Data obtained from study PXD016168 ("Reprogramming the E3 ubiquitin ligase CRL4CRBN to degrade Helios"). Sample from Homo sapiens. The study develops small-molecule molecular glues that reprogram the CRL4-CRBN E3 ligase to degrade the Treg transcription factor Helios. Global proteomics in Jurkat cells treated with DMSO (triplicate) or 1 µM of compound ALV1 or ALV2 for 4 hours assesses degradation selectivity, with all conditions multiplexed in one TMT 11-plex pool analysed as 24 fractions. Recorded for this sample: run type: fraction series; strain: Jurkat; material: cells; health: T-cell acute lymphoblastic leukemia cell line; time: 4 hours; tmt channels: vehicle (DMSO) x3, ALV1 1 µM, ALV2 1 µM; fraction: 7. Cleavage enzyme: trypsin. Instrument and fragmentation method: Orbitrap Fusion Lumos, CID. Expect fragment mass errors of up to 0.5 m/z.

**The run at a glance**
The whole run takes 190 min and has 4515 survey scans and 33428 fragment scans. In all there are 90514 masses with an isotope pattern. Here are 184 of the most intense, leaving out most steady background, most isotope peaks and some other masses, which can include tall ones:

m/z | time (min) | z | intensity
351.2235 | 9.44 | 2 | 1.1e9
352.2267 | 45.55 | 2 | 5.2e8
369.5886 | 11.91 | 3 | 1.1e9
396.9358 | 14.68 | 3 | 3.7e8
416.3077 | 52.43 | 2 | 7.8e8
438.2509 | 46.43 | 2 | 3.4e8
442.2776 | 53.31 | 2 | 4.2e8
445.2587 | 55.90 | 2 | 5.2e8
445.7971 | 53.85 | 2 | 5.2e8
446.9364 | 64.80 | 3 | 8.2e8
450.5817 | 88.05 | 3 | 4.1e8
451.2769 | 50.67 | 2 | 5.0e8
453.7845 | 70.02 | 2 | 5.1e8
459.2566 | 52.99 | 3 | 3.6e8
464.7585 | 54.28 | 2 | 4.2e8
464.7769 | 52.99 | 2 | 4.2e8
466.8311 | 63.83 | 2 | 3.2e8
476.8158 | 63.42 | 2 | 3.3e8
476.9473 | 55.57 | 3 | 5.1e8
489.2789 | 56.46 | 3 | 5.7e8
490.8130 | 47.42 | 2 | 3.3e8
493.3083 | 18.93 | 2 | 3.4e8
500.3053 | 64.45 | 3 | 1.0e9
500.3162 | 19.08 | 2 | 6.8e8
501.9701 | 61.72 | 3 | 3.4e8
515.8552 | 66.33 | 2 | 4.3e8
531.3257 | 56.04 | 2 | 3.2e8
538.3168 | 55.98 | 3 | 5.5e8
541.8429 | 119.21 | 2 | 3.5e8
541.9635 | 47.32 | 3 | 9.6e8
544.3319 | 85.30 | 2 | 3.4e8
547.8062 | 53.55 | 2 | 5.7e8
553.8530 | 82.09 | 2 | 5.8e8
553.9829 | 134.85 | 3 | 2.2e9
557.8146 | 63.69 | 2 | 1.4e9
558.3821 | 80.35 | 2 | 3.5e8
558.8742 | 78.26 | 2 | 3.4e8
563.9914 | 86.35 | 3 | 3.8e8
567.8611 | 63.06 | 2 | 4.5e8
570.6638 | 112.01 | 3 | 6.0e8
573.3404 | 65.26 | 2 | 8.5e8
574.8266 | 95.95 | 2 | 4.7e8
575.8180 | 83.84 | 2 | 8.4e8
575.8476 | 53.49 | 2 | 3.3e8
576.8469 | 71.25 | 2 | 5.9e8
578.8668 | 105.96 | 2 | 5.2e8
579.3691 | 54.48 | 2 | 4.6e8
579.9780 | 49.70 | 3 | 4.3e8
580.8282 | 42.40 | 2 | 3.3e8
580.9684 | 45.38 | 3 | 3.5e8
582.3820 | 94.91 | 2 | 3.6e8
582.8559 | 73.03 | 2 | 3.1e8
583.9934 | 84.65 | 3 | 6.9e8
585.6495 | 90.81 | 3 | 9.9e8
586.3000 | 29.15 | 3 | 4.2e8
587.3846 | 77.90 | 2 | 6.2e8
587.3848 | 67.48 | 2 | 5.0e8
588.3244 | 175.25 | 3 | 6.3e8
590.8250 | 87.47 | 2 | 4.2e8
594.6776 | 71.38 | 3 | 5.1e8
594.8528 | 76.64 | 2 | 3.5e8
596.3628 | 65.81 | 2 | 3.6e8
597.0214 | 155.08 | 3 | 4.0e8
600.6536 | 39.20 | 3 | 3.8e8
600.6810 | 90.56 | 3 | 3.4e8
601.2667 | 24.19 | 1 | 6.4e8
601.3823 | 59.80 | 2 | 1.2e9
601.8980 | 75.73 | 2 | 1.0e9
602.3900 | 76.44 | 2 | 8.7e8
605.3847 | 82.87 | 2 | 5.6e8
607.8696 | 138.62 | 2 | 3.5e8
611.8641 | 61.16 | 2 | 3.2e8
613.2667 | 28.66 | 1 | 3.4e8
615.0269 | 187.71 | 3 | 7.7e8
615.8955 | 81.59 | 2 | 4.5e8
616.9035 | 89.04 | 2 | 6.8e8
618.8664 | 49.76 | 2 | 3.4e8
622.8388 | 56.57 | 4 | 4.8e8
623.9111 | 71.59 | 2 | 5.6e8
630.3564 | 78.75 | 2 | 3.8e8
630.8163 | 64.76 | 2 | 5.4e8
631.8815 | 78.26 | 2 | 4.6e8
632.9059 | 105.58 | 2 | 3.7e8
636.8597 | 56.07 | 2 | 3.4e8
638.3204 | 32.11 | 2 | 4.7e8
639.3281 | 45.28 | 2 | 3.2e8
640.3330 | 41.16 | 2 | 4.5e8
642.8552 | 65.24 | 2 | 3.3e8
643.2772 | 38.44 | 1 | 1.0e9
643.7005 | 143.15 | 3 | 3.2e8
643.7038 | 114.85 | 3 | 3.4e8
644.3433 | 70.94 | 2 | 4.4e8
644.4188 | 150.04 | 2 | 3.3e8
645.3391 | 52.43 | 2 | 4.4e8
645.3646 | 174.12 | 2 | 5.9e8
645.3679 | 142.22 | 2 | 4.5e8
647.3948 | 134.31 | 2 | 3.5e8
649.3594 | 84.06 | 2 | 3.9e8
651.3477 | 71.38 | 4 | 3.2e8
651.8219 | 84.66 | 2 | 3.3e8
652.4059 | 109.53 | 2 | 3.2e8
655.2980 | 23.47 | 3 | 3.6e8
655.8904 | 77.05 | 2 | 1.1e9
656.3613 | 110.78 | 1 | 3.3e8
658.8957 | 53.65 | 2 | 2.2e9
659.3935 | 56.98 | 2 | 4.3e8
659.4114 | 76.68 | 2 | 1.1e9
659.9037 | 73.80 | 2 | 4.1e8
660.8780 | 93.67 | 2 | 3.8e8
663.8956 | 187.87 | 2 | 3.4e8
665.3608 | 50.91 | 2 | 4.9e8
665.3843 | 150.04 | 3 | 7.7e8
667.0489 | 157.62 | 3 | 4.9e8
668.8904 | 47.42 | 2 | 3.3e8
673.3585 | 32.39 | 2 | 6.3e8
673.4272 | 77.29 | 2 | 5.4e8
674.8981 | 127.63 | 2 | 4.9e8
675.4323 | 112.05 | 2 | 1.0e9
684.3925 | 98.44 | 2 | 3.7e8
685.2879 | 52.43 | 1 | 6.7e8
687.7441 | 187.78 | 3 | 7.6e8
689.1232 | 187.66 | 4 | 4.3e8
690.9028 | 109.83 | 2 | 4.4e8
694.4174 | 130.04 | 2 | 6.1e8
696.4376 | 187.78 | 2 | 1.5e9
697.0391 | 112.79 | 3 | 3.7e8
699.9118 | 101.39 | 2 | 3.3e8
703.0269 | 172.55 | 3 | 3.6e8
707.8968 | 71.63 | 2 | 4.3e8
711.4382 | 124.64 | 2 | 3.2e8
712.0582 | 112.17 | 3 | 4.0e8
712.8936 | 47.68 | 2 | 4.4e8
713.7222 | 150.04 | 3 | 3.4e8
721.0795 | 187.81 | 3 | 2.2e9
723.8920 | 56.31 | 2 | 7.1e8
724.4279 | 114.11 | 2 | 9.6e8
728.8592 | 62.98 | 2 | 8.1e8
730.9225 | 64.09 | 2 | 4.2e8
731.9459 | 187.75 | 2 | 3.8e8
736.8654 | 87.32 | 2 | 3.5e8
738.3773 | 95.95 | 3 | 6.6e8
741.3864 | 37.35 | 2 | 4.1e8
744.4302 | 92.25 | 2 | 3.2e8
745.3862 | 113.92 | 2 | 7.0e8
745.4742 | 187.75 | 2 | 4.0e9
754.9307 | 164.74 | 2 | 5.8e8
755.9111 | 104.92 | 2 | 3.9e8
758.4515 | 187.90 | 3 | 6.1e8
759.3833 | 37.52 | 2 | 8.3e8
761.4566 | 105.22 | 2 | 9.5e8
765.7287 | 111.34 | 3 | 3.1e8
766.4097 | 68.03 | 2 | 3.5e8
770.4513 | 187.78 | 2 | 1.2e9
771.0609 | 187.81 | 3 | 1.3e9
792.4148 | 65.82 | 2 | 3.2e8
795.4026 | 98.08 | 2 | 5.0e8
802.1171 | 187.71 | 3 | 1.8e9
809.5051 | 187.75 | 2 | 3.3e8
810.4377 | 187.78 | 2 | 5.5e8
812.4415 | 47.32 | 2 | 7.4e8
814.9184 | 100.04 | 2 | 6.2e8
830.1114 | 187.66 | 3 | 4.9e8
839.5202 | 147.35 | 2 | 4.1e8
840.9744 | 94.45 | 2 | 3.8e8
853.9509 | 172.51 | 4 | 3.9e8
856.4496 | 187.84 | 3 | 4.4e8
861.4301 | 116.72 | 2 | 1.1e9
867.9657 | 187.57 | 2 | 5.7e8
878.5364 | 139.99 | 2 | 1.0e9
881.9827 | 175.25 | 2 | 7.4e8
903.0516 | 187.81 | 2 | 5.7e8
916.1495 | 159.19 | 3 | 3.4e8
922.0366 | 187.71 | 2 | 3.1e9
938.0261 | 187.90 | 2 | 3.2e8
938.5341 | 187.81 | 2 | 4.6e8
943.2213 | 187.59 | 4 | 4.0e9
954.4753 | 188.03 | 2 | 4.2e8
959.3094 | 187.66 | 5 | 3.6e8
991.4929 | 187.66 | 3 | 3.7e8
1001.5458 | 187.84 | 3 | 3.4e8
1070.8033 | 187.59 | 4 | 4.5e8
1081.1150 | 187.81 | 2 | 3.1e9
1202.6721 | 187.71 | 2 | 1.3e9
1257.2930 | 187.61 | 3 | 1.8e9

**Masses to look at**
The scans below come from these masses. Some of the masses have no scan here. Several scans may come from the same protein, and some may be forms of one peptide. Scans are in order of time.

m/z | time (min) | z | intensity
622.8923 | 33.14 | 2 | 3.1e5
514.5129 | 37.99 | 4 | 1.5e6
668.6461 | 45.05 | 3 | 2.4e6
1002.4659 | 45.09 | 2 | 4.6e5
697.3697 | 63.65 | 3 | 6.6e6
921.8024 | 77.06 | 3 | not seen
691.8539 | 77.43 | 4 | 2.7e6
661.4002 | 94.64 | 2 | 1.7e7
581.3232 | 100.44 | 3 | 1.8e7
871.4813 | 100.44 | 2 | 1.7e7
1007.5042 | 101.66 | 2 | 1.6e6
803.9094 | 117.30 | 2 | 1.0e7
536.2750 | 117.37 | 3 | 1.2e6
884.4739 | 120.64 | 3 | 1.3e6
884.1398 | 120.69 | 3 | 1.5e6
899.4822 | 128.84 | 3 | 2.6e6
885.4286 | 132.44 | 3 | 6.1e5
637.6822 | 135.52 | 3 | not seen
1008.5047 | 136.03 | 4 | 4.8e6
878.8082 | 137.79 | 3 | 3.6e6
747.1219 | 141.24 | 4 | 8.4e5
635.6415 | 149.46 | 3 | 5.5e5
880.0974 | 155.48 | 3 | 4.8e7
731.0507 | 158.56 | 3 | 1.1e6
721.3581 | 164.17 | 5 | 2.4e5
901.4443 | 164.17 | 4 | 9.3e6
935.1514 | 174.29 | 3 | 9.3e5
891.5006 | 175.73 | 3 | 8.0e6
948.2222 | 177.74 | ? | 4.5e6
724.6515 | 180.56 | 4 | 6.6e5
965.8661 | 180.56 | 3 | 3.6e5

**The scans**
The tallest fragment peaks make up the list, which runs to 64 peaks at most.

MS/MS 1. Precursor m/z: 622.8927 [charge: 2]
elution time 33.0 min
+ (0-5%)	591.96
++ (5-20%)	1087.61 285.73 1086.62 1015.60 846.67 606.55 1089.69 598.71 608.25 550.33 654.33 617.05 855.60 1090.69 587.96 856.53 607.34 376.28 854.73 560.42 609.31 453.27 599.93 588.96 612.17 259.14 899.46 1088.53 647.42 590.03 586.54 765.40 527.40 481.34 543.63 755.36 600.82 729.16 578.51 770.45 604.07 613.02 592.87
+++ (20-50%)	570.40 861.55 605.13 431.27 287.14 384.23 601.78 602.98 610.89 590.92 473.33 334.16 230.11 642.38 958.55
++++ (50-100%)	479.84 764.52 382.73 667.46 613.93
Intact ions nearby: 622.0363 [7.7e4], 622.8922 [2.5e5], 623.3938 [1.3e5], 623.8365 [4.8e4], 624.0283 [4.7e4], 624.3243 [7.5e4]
Fragment annotation:
- 259.14: a(1)
- 287.14: b(1)
- 334.16: y(4)(2+)
- 376.28: y(1)
- 382.73: y(5)(2+)
- 384.23: b(2)
- 431.27: y(6)(2+)
- 453.27: a(3)
- 473.33: y(2)
- 479.84: y(7)(2+)
- 481.34: b(3)
- 550.33: a(4)
- 560.42: b(4)-H2O
- 570.40: y(3)
- 578.51: b(4)
- 613.93: precursor-H2O(2+)
- 647.42: a(5)
- 667.46: y(4)
- 764.52: y(5)
- 765.40: y(5) iso1
- 861.55: y(6)
- 958.55: y(7)
First choice: [TMT6plex]-GPPPPPPK[TMT6plex]
Confidence: secure

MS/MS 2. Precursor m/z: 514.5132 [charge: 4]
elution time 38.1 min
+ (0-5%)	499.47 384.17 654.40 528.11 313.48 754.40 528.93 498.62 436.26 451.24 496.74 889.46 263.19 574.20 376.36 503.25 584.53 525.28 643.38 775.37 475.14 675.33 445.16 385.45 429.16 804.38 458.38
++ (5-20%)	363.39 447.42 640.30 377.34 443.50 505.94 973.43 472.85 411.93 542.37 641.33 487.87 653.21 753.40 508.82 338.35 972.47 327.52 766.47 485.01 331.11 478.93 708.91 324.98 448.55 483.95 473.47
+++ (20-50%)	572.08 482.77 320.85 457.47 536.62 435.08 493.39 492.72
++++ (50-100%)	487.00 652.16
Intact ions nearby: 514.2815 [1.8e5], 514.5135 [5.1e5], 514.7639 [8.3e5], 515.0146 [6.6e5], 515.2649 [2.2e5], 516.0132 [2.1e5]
Fragment annotation:
- 320.85: b(4)(2+)
- 338.35: y(2) or y(5)(2+)
- 377.34: b(5)(2+)
- 435.08: y(11)(3+)
- 451.24: y(3)
- 457.47: b(6)(2+)
- 472.85: y(12)(3+)
- 487.00: y(8)(2+)
- 492.72: b(7)(2+)
- 525.28: b(3)
- 536.62: y(9)(2+)
- 542.37: b(8)(2+)
- 572.08: y(10)(2+)
- 640.30: b(4)
- 641.33: b(4) iso1
- 652.16: y(11)(2+)
- 675.33: y(5)
- 753.40: b(5)
- 754.40: b(5) iso1
- 804.38: y(6)
- 972.47: y(8)
First choice: [TMT6plex]-HSADIC[Carbamidomethyl]AVPAESHIYR
Confidence: secure

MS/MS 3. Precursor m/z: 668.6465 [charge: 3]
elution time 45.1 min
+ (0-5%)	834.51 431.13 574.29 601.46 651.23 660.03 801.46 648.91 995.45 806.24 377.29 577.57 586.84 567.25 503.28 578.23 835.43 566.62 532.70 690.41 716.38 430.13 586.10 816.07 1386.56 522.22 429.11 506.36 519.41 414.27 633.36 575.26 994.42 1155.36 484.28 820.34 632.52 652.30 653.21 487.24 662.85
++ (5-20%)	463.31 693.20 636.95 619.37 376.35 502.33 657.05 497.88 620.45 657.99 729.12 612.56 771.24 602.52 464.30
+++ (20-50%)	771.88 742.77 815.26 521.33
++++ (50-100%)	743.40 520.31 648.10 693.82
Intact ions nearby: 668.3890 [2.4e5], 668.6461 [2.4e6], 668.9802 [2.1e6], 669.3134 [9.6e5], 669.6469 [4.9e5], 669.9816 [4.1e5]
Fragment annotation:
- 376.35: y(1)
- 377.29: y(1) iso1
- 414.27: b(2)
- 463.31: y(2)
- 464.30: y(2) iso1
- 502.33: y(3)-H2O
- 520.31: y(3)
- 521.33: y(3) iso1
- 574.29: b(3)
- 575.26: b(3) iso1
- 601.46: y(4)-H2O
- 619.37: y(4)
- 620.45: y(4) iso1
- 690.41: y(5)
- 693.20: b(9)(2+)
- 742.77: b(10)(2+)
- 771.24: b(11)(2+)
- 815.26: b(12)(2+)
- 834.51: b(5)
- 835.43: b(5) iso1
- 994.42: b(6)
First choice: [TMT6plex]-PSC[Carbamidomethyl]PYC[Carbamidomethyl]C[Carbamidomethyl]C[Carbamidomethyl]AVGSK[TMT6plex]
Confidence: secure

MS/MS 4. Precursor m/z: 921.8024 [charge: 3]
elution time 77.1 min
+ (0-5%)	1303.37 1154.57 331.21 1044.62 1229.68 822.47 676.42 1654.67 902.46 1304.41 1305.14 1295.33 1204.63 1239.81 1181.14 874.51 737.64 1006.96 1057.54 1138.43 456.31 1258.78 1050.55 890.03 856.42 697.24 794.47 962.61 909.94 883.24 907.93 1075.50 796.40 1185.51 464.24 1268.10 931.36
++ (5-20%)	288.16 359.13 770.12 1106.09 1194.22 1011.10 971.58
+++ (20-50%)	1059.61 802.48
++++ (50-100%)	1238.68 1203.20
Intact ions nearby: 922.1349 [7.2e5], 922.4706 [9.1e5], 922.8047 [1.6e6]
Fragment annotation:
- 288.16: y(2)
- 331.21: a(1)
- 359.13: b(1)
- 456.31: b(2)
- 676.42: y(6)
- 770.12: y(23)(3+)
- 802.48: y(24)(3+)
- 822.47: b(6)
- 902.46: y(8)
- 1044.62: b(19)(2+)
- 1106.09: y(22)(2+)
- 1154.57: y(23)(2+)
- 1194.22: y(24)-H2O(2+)
- 1203.20: y(24)(2+)
- 1229.68: b(23)-H2O(2+)
- 1238.68: b(23)(2+)
- 1295.33: b(24)(2+)
First choice: [TMT6plex]-EPPPTAPSSGWGPAGSRPESSVDLR
Confidence: probable

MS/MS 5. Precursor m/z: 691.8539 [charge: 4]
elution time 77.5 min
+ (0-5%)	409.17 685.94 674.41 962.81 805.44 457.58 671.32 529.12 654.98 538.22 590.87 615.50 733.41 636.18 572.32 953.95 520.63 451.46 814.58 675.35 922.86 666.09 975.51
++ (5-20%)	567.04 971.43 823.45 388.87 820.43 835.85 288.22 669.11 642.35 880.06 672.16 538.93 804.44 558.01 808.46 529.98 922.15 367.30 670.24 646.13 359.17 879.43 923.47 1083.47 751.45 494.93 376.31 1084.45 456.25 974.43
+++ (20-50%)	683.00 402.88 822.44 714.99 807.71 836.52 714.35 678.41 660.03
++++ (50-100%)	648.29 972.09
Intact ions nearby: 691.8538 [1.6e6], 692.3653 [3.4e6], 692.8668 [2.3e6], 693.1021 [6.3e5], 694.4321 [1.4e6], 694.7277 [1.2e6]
Fragment annotation:
- 288.22: y(2)
- 359.17: b(1)
- 456.25: b(2)
- 538.93: y(15)(3+)
- 558.01: y(16)(3+)
- 572.32: y(5)-NH3
- 648.29: y(19)(3+)
- 669.11: b(11)(2+)
- 685.94: y(13)(2+)
- 714.35: y(14)(2+)
- 733.41: b(5)-H2O
- 751.45: b(5)
- 804.44: b(6)-H2O
- 807.71: y(15)(2+)
- 822.44: b(6)
- 823.45: b(6) iso1
- 835.85: y(16)(2+)
- 879.43: y(17)(2+)
First choice: [TMT6plex]-EPPPTAPSSGWGPAGSRPESSVDLR isolated at M+1
Confidence: secure

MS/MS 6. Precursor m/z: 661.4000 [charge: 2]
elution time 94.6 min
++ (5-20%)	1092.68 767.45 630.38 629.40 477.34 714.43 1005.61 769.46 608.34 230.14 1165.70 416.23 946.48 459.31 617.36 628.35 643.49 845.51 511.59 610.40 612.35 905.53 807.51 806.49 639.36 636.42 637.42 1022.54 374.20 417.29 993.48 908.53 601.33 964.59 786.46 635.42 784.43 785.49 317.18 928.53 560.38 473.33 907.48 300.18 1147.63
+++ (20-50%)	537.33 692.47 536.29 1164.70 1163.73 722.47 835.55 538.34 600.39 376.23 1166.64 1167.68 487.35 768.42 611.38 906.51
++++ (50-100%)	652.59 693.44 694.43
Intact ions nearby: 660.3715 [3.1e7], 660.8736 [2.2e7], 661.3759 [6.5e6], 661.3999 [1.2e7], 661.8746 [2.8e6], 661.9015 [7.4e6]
Fragment annotation:
- 317.18: b(1)
- 374.20: b(2)
- 376.23: y(1)
- 459.31: a(3) or y(2)-H2O
- 477.34: y(2)
- 487.35: b(3)
- 600.39: b(4)
- 601.33: b(4) iso1
- 608.34: y(3)
- 652.59: precursor-H2O(2+)
- 714.43: b(5)
- 722.47: y(4)
- 835.55: y(5)
- 845.51: b(6)
- 928.53: b(7)-H2O
- 946.48: b(7)
- 1005.61: y(7)
First choice: [TMT6plex]-SGLLNMTK[TMT6plex]
Confidence: secure

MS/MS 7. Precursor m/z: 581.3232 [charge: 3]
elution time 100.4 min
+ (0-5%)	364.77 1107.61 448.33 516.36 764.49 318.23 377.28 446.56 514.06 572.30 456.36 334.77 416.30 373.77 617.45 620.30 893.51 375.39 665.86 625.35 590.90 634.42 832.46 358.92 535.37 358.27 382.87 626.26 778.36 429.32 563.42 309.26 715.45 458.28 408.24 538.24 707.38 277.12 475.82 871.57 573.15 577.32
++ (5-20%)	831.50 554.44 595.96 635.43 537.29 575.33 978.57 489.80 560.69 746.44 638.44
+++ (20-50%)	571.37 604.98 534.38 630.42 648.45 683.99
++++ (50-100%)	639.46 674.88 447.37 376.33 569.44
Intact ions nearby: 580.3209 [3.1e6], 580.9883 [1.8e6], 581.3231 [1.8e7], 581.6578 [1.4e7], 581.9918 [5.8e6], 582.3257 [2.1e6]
Fragment annotation:
- 318.23: y(4)(2+)
- 373.77: y(5)-H2O(2+)
- 376.33: y(1)
- 377.28: y(1) iso1
- 416.30: b(5)(2+)
- 447.37: y(2)
- 448.33: y(2) iso1
- 456.36: y(6)(2+)
- 489.80: b(6)(2+)
- 516.36: y(3)-H2O
- 534.38: y(3)
- 535.37: y(3) iso1
- 554.44: b(7)(2+) or b(3)-NH3
- 571.37: b(3)
- 572.30: b(3) iso1
- 575.33: precursor-H2O(3+)
- 595.96: b(8)-H2O(2+)
- 604.98: b(8)(2+)
- 617.45: y(4)-H2O
- 635.43: y(4)
- 639.46: b(9)-H2O(2+)
- 648.45: b(9)(2+)
- 674.88: b(10)-H2O(2+)
- 683.99: b(10)(2+)
- 746.44: y(5)-H2O
- 764.49: y(5)
- 831.50: b(5)
- 832.46: b(5) iso1
- 893.51: y(6)-H2O
- 978.57: b(6)
- 1107.61: b(7)
First choice: [TMT6plex]-NNIPYFETSAK[TMT6plex]
Confidence: secure

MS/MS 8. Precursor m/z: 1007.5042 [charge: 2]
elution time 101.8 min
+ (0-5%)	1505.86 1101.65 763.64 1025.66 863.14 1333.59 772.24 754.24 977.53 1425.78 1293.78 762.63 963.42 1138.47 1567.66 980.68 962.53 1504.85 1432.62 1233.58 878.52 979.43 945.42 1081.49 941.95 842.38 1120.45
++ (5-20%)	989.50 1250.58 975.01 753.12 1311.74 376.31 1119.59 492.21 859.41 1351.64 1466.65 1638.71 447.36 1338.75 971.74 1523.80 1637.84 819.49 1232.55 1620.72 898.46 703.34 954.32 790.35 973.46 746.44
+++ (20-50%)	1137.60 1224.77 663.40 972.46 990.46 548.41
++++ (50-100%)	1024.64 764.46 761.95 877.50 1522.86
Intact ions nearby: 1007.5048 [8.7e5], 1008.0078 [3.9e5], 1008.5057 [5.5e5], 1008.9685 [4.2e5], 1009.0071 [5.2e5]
Fragment annotation:
- 376.31: y(1)
- 447.36: y(2)
- 492.21: b(5)
- 548.41: y(3)
- 663.40: y(4)
- 703.34: b(7)
- 746.44: y(5)-H2O
- 753.12: y(12)-H2O(2+)
- 761.95: y(12)(2+)
- 764.46: y(5)
- 772.24: b(8)-H2O
- 790.35: b(8)
- 819.49: y(13)(2+)
- 859.41: b(9)-H2O
- 863.14: y(14)(2+)
- 877.50: y(6)
- 878.52: y(6) iso1
- 898.46: y(15)(2+)
- 941.95: y(16)(2+)
- 962.53: a(10)
- 972.46: b(10)-H2O
- 990.46: b(10)
- 1024.64: y(7)
- 1025.66: y(7) iso1
- 1119.59: b(11)-H2O or y(8)-H2O
- 1137.60: y(8)
- 1138.47: y(8) iso1
- 1224.77: y(9)
- 1232.55: b(12)-H2O
- 1250.58: b(12)
- 1293.78: y(10)-H2O
- 1311.74: y(10)
- 1333.59: b(13)-H2O
- 1351.64: b(13)
- 1425.78: y(11)
- 1466.65: b(14)
- 1504.85: y(12)-H2O
- 1505.86: y(12)-NH3
- 1522.86: y(12)
- 1523.80: y(12) iso1
- 1567.66: b(15)
- 1620.72: b(16)-H2O
- 1637.84: y(13)
- 1638.71: b(16)
First choice: MSASDPNSSIFLTDTAK[TMT6plex]
Confidence: secure

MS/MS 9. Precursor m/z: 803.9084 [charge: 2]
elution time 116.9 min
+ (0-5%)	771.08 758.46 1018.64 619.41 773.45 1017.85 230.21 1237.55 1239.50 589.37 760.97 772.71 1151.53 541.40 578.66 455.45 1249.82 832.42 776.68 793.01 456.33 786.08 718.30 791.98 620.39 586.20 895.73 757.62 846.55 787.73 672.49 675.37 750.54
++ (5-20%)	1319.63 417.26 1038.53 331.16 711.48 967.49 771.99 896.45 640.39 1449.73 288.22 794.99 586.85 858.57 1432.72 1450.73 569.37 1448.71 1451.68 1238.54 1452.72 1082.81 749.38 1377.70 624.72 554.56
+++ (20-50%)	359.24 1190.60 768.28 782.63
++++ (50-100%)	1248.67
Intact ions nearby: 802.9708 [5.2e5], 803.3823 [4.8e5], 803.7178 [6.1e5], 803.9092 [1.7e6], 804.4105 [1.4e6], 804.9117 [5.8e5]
Fragment annotation:
- 288.22: y(2)
- 331.16: a(1)
- 359.24: b(1)
- 417.26: y(3)
- 456.33: b(2)
- 541.40: a(3)
- 569.37: b(3)
- 589.37: y(5)
- 640.39: b(4)
- 711.48: b(5)
- 749.38: y(6)
- 750.54: y(6) iso1
- 794.99: precursor-H2O(2+)
- 858.57: b(6)
- 896.45: y(7)
- 967.49: y(8)
- 1018.64: b(7)
- 1038.53: y(9)
- 1151.53: y(10)
- 1190.60: b(9)
- 1248.67: y(11)
- 1249.82: y(11) iso1
- 1319.63: b(10)
- 1432.72: b(11)
First choice: [TMT6plex]-EPLAAFC[Carbamidomethyl]GDELR
Confidence: secure

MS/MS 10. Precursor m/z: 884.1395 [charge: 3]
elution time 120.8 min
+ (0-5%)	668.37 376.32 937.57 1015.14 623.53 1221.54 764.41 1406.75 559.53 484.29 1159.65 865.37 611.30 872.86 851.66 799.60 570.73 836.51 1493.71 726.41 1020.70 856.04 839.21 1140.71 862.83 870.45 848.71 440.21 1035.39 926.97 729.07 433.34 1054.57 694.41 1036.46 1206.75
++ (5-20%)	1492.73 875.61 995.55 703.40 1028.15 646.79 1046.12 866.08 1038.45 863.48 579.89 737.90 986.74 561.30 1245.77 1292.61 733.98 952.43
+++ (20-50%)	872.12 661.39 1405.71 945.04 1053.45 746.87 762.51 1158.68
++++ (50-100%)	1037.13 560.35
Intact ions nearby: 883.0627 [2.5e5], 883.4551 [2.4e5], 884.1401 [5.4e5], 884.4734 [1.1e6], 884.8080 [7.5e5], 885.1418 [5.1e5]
Fragment annotation:
- 376.32: y(1)
- 560.35: y(3)
- 579.89: y(9)(2+)
- 623.53: y(10)(2+)
- 646.79: b(11)(2+)
- 661.39: y(4)
- 694.41: b(12)-H2O(2+)
- 703.40: b(12)(2+)
- 737.90: b(13)-H2O(2+)
- 746.87: b(13)(2+)
- 762.51: y(5)
- 764.41: b(5)
- 799.60: y(14)(2+)
- 865.37: b(6)
- 875.61: y(6)
- 945.04: b(17)(2+)
- 952.43: b(7)
- 995.55: b(18)(2+)
- 1035.39: b(8)-H2O
- 1046.12: b(19)(2+)
- 1053.45: b(8)
- 1054.57: b(8) iso1
- 1140.71: y(9)-H2O
- 1158.68: y(9)
- 1159.65: y(9) iso1
- 1221.54: b(10)
- 1245.77: y(10)
- 1292.61: b(11)
- 1405.71: b(12)
- 1406.75: b(12) iso1
- 1492.73: b(13)
- 1493.71: b(13) iso1
First choice: [TMT6plex]-DSM[Oxidation]NATSTPAALSPSVLTTPSK[TMT6plex]
Confidence: secure

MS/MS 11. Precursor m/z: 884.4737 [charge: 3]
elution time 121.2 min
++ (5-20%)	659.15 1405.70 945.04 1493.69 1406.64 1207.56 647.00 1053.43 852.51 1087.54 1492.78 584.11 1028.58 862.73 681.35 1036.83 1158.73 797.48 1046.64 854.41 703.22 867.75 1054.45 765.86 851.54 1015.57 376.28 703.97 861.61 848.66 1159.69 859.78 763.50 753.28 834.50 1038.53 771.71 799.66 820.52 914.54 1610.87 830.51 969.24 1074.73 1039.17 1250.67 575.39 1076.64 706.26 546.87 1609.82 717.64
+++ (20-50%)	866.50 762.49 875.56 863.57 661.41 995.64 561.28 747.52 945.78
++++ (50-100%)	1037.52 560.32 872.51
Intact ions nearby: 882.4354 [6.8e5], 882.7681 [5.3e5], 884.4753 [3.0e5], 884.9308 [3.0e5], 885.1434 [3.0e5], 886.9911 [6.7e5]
Fragment annotation:
- 376.28: y(1)
- 560.32: y(3)
- 647.00: b(11)(2+)
- 661.41: y(4)
- 703.22: b(12)(2+)
- 762.49: y(5)
- 763.50: y(5) iso1
- 799.66: y(14)(2+)
- 875.56: y(6)
- 945.04: b(17)(2+)
- 995.64: b(18)(2+)
- 1036.83: y(19)(2+)
- 1037.52: b(19)-H2O(2+)
- 1053.43: b(8)
- 1054.45: b(8) iso1
- 1158.73: y(9)
- 1159.69: y(9) iso1
- 1405.70: b(12)
- 1406.64: b(12) iso1
- 1492.78: b(13)
- 1493.69: b(13) iso1
First choice: [TMT6plex]-DSM[Oxidation]NATSTPAALSPSVLTTPSK[TMT6plex] isolated at M+1
Confidence: probable

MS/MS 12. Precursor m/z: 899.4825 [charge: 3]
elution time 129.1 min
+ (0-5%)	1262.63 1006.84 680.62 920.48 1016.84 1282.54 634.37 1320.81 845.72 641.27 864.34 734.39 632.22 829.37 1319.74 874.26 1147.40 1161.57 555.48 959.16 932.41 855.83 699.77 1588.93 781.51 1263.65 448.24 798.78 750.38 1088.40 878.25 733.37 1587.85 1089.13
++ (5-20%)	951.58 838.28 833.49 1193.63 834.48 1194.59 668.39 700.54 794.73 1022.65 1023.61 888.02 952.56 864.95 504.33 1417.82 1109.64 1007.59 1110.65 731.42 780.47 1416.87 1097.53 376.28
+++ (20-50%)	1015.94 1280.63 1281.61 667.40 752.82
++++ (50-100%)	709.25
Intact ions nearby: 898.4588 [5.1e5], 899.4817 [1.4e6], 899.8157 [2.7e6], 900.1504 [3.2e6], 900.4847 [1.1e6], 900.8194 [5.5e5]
Fragment annotation:
- 376.28: y(1)
- 504.33: y(2)
- 555.48: y(8)(2+)
- 667.40: y(3)
- 668.39: y(3) iso1
- 709.25: y(11)(2+)
- 734.39: b(4)
- 752.82: y(12)(2+)
- 780.47: y(4)
- 781.51: y(4) iso1
- 794.73: b(13)(2+)
- 833.49: b(5)
- 838.28: b(14)(2+)
- 920.48: b(6)
- 932.41: y(16)(2+)
- 951.58: y(6)
- 952.56: y(6) iso1
- 959.16: b(17)(2+)
- 1007.59: b(7)
- 1015.94: b(18)(2+)
- 1022.65: y(7)
- 1023.61: y(7) iso1
- 1109.64: y(8)
- 1193.63: b(9)
- 1194.59: b(9) iso1
- 1262.63: b(10)-H2O
- 1280.63: b(10)
- 1281.61: b(10) iso1
- 1319.74: y(10)
- 1416.87: y(11)
- 1417.82: y(11) iso1
- 1587.85: b(13)
- 1588.93: b(13) iso1
First choice: [TMT6plex]-QQFTVSSGESPPLSAGNIYQK[TMT6plex]
Confidence: secure

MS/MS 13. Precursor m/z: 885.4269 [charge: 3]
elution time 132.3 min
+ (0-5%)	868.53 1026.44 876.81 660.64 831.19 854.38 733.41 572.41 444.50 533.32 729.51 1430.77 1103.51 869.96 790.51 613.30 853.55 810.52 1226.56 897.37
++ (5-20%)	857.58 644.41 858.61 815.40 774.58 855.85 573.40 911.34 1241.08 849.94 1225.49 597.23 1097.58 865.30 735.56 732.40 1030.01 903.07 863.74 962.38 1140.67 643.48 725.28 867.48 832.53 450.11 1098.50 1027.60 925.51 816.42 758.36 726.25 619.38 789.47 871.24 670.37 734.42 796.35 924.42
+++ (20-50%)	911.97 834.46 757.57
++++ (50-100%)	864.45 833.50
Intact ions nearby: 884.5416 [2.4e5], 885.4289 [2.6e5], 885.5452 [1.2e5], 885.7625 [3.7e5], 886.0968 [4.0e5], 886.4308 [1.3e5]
Fragment annotation:
- 597.23: y(4)
- 613.30: y(9)(2+)
- 619.38: b(3)
- 732.40: b(4)
- 733.41: b(4) iso1
- 734.42: y(5)
- 757.57: y(11)(2+)
- 815.40: b(5)-H2O or b(12)(2+)
- 833.50: b(5)
- 834.46: b(5) iso1
- 897.37: y(6)
- 911.34: y(14)(2+)
- 1026.44: y(7)
- 1027.60: b(7)
- 1097.58: y(8)
- 1098.50: y(8) iso1
- 1140.67: b(8)
- 1225.49: y(9)
- 1226.56: y(9) iso1
- 1241.08: b(18)(2+)
First choice: [TMT6plex]-QFNLTPPIC[Carbamidomethyl]EQAEYHM[Oxidation]FQR
Confidence: secure

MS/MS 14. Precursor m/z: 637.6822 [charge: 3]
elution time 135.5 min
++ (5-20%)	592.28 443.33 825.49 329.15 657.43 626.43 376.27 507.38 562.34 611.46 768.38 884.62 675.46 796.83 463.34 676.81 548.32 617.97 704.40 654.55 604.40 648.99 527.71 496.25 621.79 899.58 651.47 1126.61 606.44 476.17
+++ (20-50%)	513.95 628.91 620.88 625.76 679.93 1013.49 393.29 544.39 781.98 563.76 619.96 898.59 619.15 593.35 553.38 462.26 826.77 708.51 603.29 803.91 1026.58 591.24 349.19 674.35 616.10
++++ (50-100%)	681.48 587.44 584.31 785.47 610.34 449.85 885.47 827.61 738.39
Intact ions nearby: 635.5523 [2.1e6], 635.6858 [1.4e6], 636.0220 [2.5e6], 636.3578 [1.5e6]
Fragment annotation:
- 349.19: y(3)
- 443.33: y(8)(2+)
- 496.25: y(4)
- 507.38: y(9)(2+)
- 513.95: b(7)(2+)
- 544.39: b(3)
- 553.38: y(5)
- 563.76: y(10)(2+)
- 587.44: b(8)(2+)
- 593.35: y(6)-NH3
- 610.34: y(6)
- 611.46: y(6) iso1
- 651.47: b(9)(2+)
- 657.43: b(4)
- 679.93: b(10)(2+)
- 708.51: b(11)(2+)
- 738.39: y(7)
- 781.98: b(12)(2+)
- 785.47: b(5)
- 825.49: b(13)(2+)
- 885.47: y(8)
- 898.59: b(6)
- 899.58: b(6) iso1
- 1013.49: y(9)
- 1026.58: b(7)
- 1126.61: y(10)
First choice: [TMT6plex]-VSQLQIQFQGGFSSR
Confidence: secure

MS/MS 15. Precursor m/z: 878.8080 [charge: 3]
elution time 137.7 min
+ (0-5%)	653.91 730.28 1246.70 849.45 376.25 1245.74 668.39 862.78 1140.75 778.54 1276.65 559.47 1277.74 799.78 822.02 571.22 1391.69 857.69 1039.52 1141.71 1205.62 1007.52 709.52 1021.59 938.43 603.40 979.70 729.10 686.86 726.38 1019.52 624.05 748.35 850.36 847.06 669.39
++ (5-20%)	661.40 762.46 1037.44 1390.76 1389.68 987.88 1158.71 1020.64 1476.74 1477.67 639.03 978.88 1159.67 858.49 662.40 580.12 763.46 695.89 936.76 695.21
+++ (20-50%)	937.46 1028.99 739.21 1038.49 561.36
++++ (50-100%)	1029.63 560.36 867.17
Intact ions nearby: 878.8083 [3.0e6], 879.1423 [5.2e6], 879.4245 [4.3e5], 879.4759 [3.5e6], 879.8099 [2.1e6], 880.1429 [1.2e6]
Compared with scan 10, this peptide measures about 15.99 Da lighter. The peaks in common include scan 10's y(1), y(3), y(4), y(5), y(9) and y(10). Shifted by that mass: scan 10's b(5) to 748.35, b(6) to 849.45, b(8) to 1037.44, b(10) to 1205.62, b(11) to 1276.65.
Fragment annotation:
- 376.25: y(1)
- 560.36: y(3)
- 561.36: y(3) iso1
- 639.03: b(11)(2+)
- 661.40: y(4)
- 662.40: y(4) iso1
- 739.21: b(13)(2+)
- 748.35: b(5)
- 762.46: y(5)
- 763.46: y(5) iso1
- 778.54: b(14)-H2O(2+)
- 822.02: b(15)-H2O(2+)
- 849.45: b(6)
- 850.36: b(6) iso1
- 858.49: y(6)-NH3
- 937.46: b(17)(2+)
- 987.88: b(18)(2+)
- 1019.52: b(8)-H2O
- 1028.99: b(19)-H2O(2+)
- 1037.44: b(8)
- 1038.49: b(19)(2+)
- 1140.75: y(9)-H2O
- 1158.71: y(9)
- 1159.67: y(9) iso1
- 1205.62: b(10)
- 1245.74: y(10)
- 1276.65: b(11)
- 1277.74: b(11) iso1
- 1389.68: b(12)
- 1390.76: b(12) iso1
- 1476.74: b(13)
- 1477.67: b(13) iso1
First choice: [TMT6plex]-DSMNATSTPAALSPSVLTTPSK[TMT6plex]
Confidence: secure

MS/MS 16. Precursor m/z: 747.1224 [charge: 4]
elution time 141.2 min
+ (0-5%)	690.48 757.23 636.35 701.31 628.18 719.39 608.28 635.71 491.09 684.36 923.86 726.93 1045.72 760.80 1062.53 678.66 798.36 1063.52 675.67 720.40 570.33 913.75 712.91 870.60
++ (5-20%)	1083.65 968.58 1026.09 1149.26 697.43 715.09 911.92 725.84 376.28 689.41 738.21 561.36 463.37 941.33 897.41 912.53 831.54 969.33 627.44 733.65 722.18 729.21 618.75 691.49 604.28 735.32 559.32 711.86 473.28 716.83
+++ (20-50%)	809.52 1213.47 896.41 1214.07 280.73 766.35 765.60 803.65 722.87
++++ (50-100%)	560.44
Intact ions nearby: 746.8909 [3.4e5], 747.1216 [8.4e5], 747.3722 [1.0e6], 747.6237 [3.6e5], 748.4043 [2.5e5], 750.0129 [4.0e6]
Fragment annotation:
- 280.73: y(3)(2+)
- 376.28: y(1)
- 463.37: y(2)
- 560.44: y(3)
- 561.36: y(3) iso1
- 608.28: a(3)
- 636.35: b(3)
- 689.41: y(4)
- 690.48: y(4) iso1
- 697.43: y(14)(3+)
- 809.52: y(10)-H2O(2+)
- 896.41: b(5)
- 897.41: b(5) iso1
- 911.92: b(11)(2+)
- 968.58: b(12)(2+)
- 1026.09: b(13)(2+)
- 1045.72: y(14)(2+)
- 1083.65: b(14)(2+)
- 1149.26: b(15)(2+)
- 1213.47: b(16)(2+)
First choice: [TMT6plex]-C[Carbamidomethyl]VFEMPNENDK[TMT6plex]LN[Deamidated]DMEPSK[TMT6plex]
Confidence: probable
Competing matches: [TMT6plex]-C[Carbamidomethyl]VFEMPNEN[Deamidated]DK[TMT6plex]LNDMEPSK[TMT6plex] (outside chance)
Same sequence; the site is what is uncertain.

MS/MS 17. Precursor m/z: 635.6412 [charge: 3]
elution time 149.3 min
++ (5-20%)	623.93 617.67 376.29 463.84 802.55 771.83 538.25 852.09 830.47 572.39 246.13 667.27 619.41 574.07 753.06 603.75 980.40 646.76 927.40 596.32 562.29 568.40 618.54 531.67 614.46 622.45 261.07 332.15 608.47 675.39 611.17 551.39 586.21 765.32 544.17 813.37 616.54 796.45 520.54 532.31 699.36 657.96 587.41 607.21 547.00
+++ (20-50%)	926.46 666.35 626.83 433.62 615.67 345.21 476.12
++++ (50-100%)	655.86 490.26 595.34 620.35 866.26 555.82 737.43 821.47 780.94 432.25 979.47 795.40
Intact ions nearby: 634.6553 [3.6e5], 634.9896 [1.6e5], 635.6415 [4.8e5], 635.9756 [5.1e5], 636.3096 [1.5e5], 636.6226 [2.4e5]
Fragment annotation:
- 246.13: y(2)
- 345.21: y(3)
- 432.25: y(4)
- 463.84: y(8)(2+)
- 520.54: y(9)(2+)
- 555.82: b(7)(2+)
- 562.29: a(3)
- 572.39: b(3)-H2O
- 595.34: y(5)
- 596.32: y(5) iso1
- 620.35: b(8)(2+)
- 646.76: b(9)-H2O(2+)
- 655.86: b(9)(2+)
- 666.35: y(6)
- 667.27: y(6) iso1
- 737.43: b(10)(2+) or b(4)
- 771.83: b(11)-H2O(2+)
- 780.94: b(11)(2+)
- 795.40: y(7)
- 796.45: y(7) iso1
- 821.47: b(12)-H2O(2+)
- 830.47: b(12)(2+)
- 866.26: b(13)(2+) or b(5)
- 926.46: y(8)
- 927.40: y(8) iso1
- 979.47: b(6)
- 980.40: b(6) iso1
First choice: [TMT6plex]-WSSM[Oxidation]EIMEAYSVAR
Confidence: secure

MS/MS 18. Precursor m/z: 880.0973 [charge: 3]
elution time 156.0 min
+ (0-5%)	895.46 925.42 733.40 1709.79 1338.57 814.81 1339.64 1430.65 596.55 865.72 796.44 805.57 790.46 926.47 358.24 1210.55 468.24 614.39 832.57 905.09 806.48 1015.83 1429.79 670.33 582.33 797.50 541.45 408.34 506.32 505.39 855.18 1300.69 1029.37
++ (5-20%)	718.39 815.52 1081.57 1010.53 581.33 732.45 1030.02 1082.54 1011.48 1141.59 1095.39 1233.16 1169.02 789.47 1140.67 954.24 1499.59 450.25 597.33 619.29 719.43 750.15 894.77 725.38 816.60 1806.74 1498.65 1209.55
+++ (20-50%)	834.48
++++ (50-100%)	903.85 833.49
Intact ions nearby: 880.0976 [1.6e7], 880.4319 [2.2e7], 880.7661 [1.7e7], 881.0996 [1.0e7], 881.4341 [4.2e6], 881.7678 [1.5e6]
Relative to scan 13, this peptide measures about 15.99 Da lighter. Recurring here: that scan's b(3), b(4), b(5) and b(8). Shifted by that mass: that scan's y(4) to 581.33, y(5) to 718.39, y(8) to 1081.57, y(9) to 1209.55.
Fragment annotation:
- 358.24: b(1)
- 450.25: y(3)
- 505.39: b(2)
- 541.45: y(8)(2+)
- 581.33: y(4)
- 582.33: y(4) iso1
- 619.29: b(3)
- 718.39: y(5)
- 719.43: y(5) iso1
- 732.45: b(4)
- 733.40: b(4) iso1
- 815.52: b(5)-H2O
- 816.60: b(5)-H2O iso1
- 833.49: b(5)
- 834.48: b(5) iso1
- 855.18: y(13)(2+)
- 903.85: y(14)(2+)
- 954.24: y(15)(2+)
- 1081.57: y(8)
- 1082.54: y(8) iso1
- 1095.39: b(16)(2+)
- 1140.67: b(8)
- 1209.55: y(9)
- 1210.55: y(9) iso1
- 1300.69: b(9)
- 1338.57: y(10)
- 1339.64: y(10) iso1
- 1429.79: b(10)
- 1498.65: y(11)
First choice: [TMT6plex]-QFNLTPPIC[Carbamidomethyl]EQAEYHMFQR
Confidence: secure

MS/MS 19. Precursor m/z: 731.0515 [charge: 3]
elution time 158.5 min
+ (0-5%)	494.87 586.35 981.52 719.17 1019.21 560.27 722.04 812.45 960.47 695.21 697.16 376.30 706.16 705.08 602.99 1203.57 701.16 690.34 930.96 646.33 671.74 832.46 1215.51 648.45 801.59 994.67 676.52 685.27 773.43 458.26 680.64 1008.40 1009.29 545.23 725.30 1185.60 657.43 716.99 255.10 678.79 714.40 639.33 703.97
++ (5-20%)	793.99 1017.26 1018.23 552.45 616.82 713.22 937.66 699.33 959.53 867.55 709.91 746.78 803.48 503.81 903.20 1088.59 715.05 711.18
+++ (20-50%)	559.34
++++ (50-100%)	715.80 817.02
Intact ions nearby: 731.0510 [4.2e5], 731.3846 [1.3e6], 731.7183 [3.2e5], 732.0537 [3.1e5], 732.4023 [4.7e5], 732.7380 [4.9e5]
Fragment annotation:
- 458.26: y(4)
- 494.87: b(6)(2+)
- 552.45: b(7)(2+)
- 559.34: b(3)
- 560.27: b(3) iso1
- 586.35: y(5)
- 616.82: b(8)(2+)
- 646.33: b(4)
- 690.34: b(9)(2+)
- 699.33: y(6)
- 746.78: b(10)(2+)
- 773.43: y(12)(2+)
- 803.48: b(11)(2+)
- 812.45: y(7)
- 817.02: y(13)(2+)
- 832.46: b(5)
- 867.55: b(12)(2+)
- 903.20: b(13)(2+)
- 930.96: y(15)(2+)
- 959.53: y(8)
- 1088.59: y(9)
- 1185.60: y(10)-H2O
- 1203.57: y(10)
First choice: [TMT6plex]-TLDSWRDEFLIQAS[Formyl]PR
Confidence: probable

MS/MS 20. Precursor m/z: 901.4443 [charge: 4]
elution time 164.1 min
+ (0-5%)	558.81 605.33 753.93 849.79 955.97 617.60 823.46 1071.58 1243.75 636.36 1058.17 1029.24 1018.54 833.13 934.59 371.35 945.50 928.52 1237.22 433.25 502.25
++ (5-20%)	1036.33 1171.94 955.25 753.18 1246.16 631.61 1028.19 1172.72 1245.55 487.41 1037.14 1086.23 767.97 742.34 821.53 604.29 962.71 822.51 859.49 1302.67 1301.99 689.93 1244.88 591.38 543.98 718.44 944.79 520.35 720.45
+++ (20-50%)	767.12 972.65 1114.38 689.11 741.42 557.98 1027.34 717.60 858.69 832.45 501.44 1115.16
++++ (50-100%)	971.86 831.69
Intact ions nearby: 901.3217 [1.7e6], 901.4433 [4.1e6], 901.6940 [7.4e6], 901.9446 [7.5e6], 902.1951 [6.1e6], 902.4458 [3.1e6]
Fragment annotation:
- 371.35: b(4)(2+)
- 433.25: y(2)
- 501.44: b(6)(2+)
- 520.35: y(3)
- 557.98: b(7)(2+)
- 591.38: y(4)
- 604.29: b(3)
- 605.33: b(3) iso1
- 631.61: b(8)(2+)
- 689.11: b(9)(2+)
- 717.60: b(10)(2+)
- 720.45: y(5)
- 741.42: b(4)
- 742.34: b(4) iso1
- 767.12: b(11)(2+)
- 821.53: y(6)
- 831.69: b(12)(2+)
- 858.69: y(14)(2+)
- 934.59: y(7)
- 962.71: y(16)-H2O(2+)
- 971.86: y(16)(2+)
- 1036.33: y(17)(2+)
- 1071.58: y(8)
- 1114.38: y(19)(2+) or b(7)
- 1171.94: y(20)(2+) or b(18)-H2O(2+)
- 1245.55: y(21)(2+)
- 1301.99: y(22)(2+)
First choice: [TMT6plex]-C[Carbamidomethyl]VDHPYLFDGVEPEPFEVGDHLTEASGK[TMT6plex]
Confidence: secure

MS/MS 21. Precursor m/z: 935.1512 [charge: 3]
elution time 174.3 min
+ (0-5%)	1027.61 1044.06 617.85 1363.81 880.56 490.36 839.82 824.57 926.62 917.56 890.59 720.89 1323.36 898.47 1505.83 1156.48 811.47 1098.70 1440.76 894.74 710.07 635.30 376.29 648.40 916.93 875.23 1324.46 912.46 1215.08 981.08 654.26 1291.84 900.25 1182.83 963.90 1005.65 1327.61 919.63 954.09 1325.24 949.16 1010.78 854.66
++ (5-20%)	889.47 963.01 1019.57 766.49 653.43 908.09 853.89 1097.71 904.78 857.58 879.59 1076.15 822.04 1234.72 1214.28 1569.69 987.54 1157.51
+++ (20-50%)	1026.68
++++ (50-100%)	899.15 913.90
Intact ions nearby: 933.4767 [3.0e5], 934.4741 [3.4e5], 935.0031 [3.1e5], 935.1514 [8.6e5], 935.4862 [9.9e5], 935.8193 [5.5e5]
Fragment annotation:
- 376.29: y(1)
- 490.36: y(2)
- 617.85: y(8)(2+)
- 648.40: b(4)
- 653.43: y(3)
- 654.26: y(3) iso1
- 720.89: b(11)(2+)
- 766.49: y(4)
- 811.47: b(5)
- 824.57: y(12)(2+)
- 853.89: b(13)(2+)
- 879.59: y(5)
- 880.56: y(5) iso1
- 889.47: b(14)(2+)
- 898.47: b(6)
- 963.01: b(15)(2+)
- 1019.57: b(16)(2+)
- 1026.68: y(6)
- 1076.15: b(17)(2+)
- 1097.71: y(7)
- 1098.70: y(7) iso1
- 1156.48: b(8)
- 1214.28: y(19)(2+)
- 1234.72: y(8)
- 1327.61: b(10)
- 1363.81: y(9)
- 1440.76: b(11)
- 1569.69: b(12)
First choice: [TMT6plex]-M[Oxidation]ASIYSEEGNIEHAFILYNK[TMT6plex]
Confidence: secure

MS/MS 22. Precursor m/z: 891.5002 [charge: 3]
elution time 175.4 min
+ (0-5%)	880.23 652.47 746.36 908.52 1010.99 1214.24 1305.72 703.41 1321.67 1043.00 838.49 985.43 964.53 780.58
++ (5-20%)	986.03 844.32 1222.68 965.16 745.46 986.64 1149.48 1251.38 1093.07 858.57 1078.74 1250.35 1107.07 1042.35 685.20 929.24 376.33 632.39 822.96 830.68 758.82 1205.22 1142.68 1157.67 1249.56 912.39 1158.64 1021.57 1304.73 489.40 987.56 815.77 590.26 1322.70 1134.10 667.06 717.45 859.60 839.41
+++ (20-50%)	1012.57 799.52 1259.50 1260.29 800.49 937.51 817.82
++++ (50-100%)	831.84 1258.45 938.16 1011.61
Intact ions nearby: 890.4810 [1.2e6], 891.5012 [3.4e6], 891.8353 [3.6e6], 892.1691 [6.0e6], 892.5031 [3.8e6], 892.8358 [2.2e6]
Fragment annotation:
- 376.33: y(1)
- 489.40: y(2)
- 632.39: b(3)
- 652.47: y(3)
- 685.20: y(7)(2+)
- 717.45: a(4)
- 745.46: b(4)
- 746.36: b(4) iso1
- 799.52: y(4)
- 800.49: y(4) iso1
- 815.77: y(9)(2+)
- 831.84: b(10)(2+)
- 844.32: y(10)(2+)
- 858.57: b(5)
- 859.60: b(5) iso1
- 880.23: b(11)(2+)
- 937.51: b(12)(2+)
- 964.53: y(12)(2+)
- 986.64: b(6)
- 987.56: b(6) iso1
- 1011.61: y(6)
- 1012.57: y(6) iso1
- 1149.48: b(15)(2+)
- 1157.67: b(8)
- 1304.73: b(9)
- 1305.72: b(9) iso1
First choice: [TMT6plex]-C[Carbamidomethyl]QNILQGNFK[TMT6plex]PDFYLK[TMT6plex]
Confidence: secure

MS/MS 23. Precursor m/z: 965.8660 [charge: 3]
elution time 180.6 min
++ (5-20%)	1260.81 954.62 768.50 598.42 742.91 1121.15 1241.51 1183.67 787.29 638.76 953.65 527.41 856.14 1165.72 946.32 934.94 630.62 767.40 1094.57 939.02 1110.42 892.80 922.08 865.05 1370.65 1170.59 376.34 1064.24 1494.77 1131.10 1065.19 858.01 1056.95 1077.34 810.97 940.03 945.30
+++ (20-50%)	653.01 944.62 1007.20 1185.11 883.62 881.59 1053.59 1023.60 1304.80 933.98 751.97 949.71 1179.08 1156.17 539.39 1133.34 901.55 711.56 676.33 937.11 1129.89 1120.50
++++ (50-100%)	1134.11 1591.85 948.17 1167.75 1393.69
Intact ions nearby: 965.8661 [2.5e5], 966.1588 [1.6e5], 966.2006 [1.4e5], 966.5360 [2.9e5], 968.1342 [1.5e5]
Fragment annotation:
- 376.34: y(1)
- 527.41: b(3)
- 539.39: y(2)
- 598.42: b(4)
- 653.01: b(11)(2+)
- 711.56: b(5)
- 751.97: b(13)(2+)
- 767.40: y(4)
- 768.50: b(6)
- 856.14: y(14)-H2O(2+)
- 865.05: y(14)(2+)
- 881.59: y(5)
- 883.62: b(7)
- 901.55: b(16)(2+)
- 922.08: y(15)(2+)
- 937.11: b(17)(2+)
- 954.62: b(8)
- 1007.20: y(17)(2+)
- 1023.60: y(7)
- 1053.59: b(9)
- 1094.57: y(8)
- 1129.89: b(21)(2+)
- 1165.72: y(9)
- 1167.75: b(10)
- 1179.08: b(22)(2+)
- 1185.11: y(21)(2+)
- 1260.81: b(23)(2+)
- 1304.80: b(11)
- 1393.69: y(11)
- 1494.77: y(12)
- 1591.85: y(13)
First choice: [TMT6plex]-LAIALGDAVNHPTPMAAAANEVYK[TMT6plex]
Confidence: secure

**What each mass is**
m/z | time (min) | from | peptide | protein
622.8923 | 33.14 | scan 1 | [TMT6plex]-GPPPPPPK[TMT6plex] | CASKIN2 (or a close relative)
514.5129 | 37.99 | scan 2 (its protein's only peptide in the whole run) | [TMT6plex]-HSADIC[Carbamidomethyl]AVPAESHIYR | CD37 (rests on one peptide)
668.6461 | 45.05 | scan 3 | [TMT6plex]-PSC[Carbamidomethyl]PYC[Carbamidomethyl]C[Carbamidomethyl]C[Carbamidomethyl]AVGSK[TMT6plex] | HIRA
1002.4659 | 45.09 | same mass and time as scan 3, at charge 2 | [TMT6plex]-PSC[Carbamidomethyl]PYC[Carbamidomethyl]C[Carbamidomethyl]C[Carbamidomethyl]AVGSK[TMT6plex] | HIRA
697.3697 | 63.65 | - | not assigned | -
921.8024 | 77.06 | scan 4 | [TMT6plex]-EPPPTAPSSGWGPAGSRPESSVDLR | ARHGAP9
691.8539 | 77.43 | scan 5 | [TMT6plex]-EPPPTAPSSGWGPAGSRPESSVDLR isolated at M+1 | ARHGAP9
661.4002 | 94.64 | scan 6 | [TMT6plex]-SGLLNMTK[TMT6plex] | ARHGAP9
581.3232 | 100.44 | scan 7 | [TMT6plex]-NNIPYFETSAK[TMT6plex] | RAB7A
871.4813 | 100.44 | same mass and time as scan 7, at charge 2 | [TMT6plex]-NNIPYFETSAK[TMT6plex] | RAB7A
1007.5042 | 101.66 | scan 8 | MSASDPNSSIFLTDTAK[TMT6plex] | WARS1
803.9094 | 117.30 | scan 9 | [TMT6plex]-EPLAAFC[Carbamidomethyl]GDELR | TRIM11
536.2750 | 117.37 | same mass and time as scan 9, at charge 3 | [TMT6plex]-EPLAAFC[Carbamidomethyl]GDELR | TRIM11
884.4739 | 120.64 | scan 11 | [TMT6plex]-DSM[Oxidation]NATSTPAALSPSVLTTPSK[TMT6plex] isolated at M+1 | HIRA
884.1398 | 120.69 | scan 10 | [TMT6plex]-DSM[Oxidation]NATSTPAALSPSVLTTPSK[TMT6plex] | HIRA
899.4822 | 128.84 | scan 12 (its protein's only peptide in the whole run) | [TMT6plex]-QQFTVSSGESPPLSAGNIYQK[TMT6plex] | WDR81 (rests on one peptide)
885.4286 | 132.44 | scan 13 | [TMT6plex]-QFNLTPPIC[Carbamidomethyl]EQAEYHM[Oxidation]FQR | KCNAB2 (or a close relative)
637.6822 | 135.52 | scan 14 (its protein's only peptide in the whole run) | [TMT6plex]-VSQLQIQFQGGFSSR | NR2C2AP (rests on one peptide)
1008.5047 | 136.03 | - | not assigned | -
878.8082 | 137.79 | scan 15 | [TMT6plex]-DSMNATSTPAALSPSVLTTPSK[TMT6plex] | HIRA
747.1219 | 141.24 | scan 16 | [TMT6plex]-C[Carbamidomethyl]VFEMPNENDK[TMT6plex]LN[Deamidated]DMEPSK[TMT6plex] (site uncertain) | VAPA
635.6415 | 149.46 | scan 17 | [TMT6plex]-WSSM[Oxidation]EIMEAYSVAR | KCNAB2 (or a close relative)
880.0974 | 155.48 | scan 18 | [TMT6plex]-QFNLTPPIC[Carbamidomethyl]EQAEYHMFQR | KCNAB2 (or a close relative)
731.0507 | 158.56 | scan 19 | [TMT6plex]-TLDSWRDEFLIQAS[Formyl]PR | RAB7A
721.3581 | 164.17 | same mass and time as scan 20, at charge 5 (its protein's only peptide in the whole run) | [TMT6plex]-C[Carbamidomethyl]VDHPYLFDGVEPEPFEVGDHLTEASGK[TMT6plex] | CHD1L (rests on one peptide)
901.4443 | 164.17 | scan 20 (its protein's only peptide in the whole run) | [TMT6plex]-C[Carbamidomethyl]VDHPYLFDGVEPEPFEVGDHLTEASGK[TMT6plex] | CHD1L (rests on one peptide)
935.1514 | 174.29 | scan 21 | [TMT6plex]-M[Oxidation]ASIYSEEGNIEHAFILYNK[TMT6plex] | STAMBP
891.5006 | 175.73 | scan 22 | [TMT6plex]-C[Carbamidomethyl]QNILQGNFK[TMT6plex]PDFYLK[TMT6plex] | GLYR1
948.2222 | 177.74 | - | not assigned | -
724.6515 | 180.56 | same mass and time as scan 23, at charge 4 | [TMT6plex]-LAIALGDAVNHPTPMAAAANEVYK[TMT6plex] | GLYR1
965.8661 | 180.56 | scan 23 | [TMT6plex]-LAIALGDAVNHPTPMAAAANEVYK[TMT6plex] | GLYR1

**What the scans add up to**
- Scans 3, 10, 11 and 15: 2 peptides of Protein HIRA (HIRA, P54198). These scans cover residues 293-305 and 537-558 of its 1017 residues.
- Scans 4, 5 and 6: 2 peptides of Rho GTPase-activating protein 9 (ARHGAP9, Q9BRR9). These scans cover residues 326-333 and 362-386 of its 750 residues.
- Scans 7 and 19: 2 peptides of Ras-related protein Rab-7a (RAB7A, P51149). These scans cover residues 98-113 and 147-157 of its 207 residues.
- Scans 13, 17 and 18: 2 peptides of Isoform 3 of Voltage-gated potassium channel subunit beta-2 (KCNAB2, Q13303-3). These scans cover residues 238-270 of its 415 residues. Each could also come from a close relative.
- Scans 22 and 23: 2 peptides of Cytokine-like nuclear factor N-PAC (GLYR1, Q49A26). These scans cover residues 486-501 and 509-532 of its 553 residues.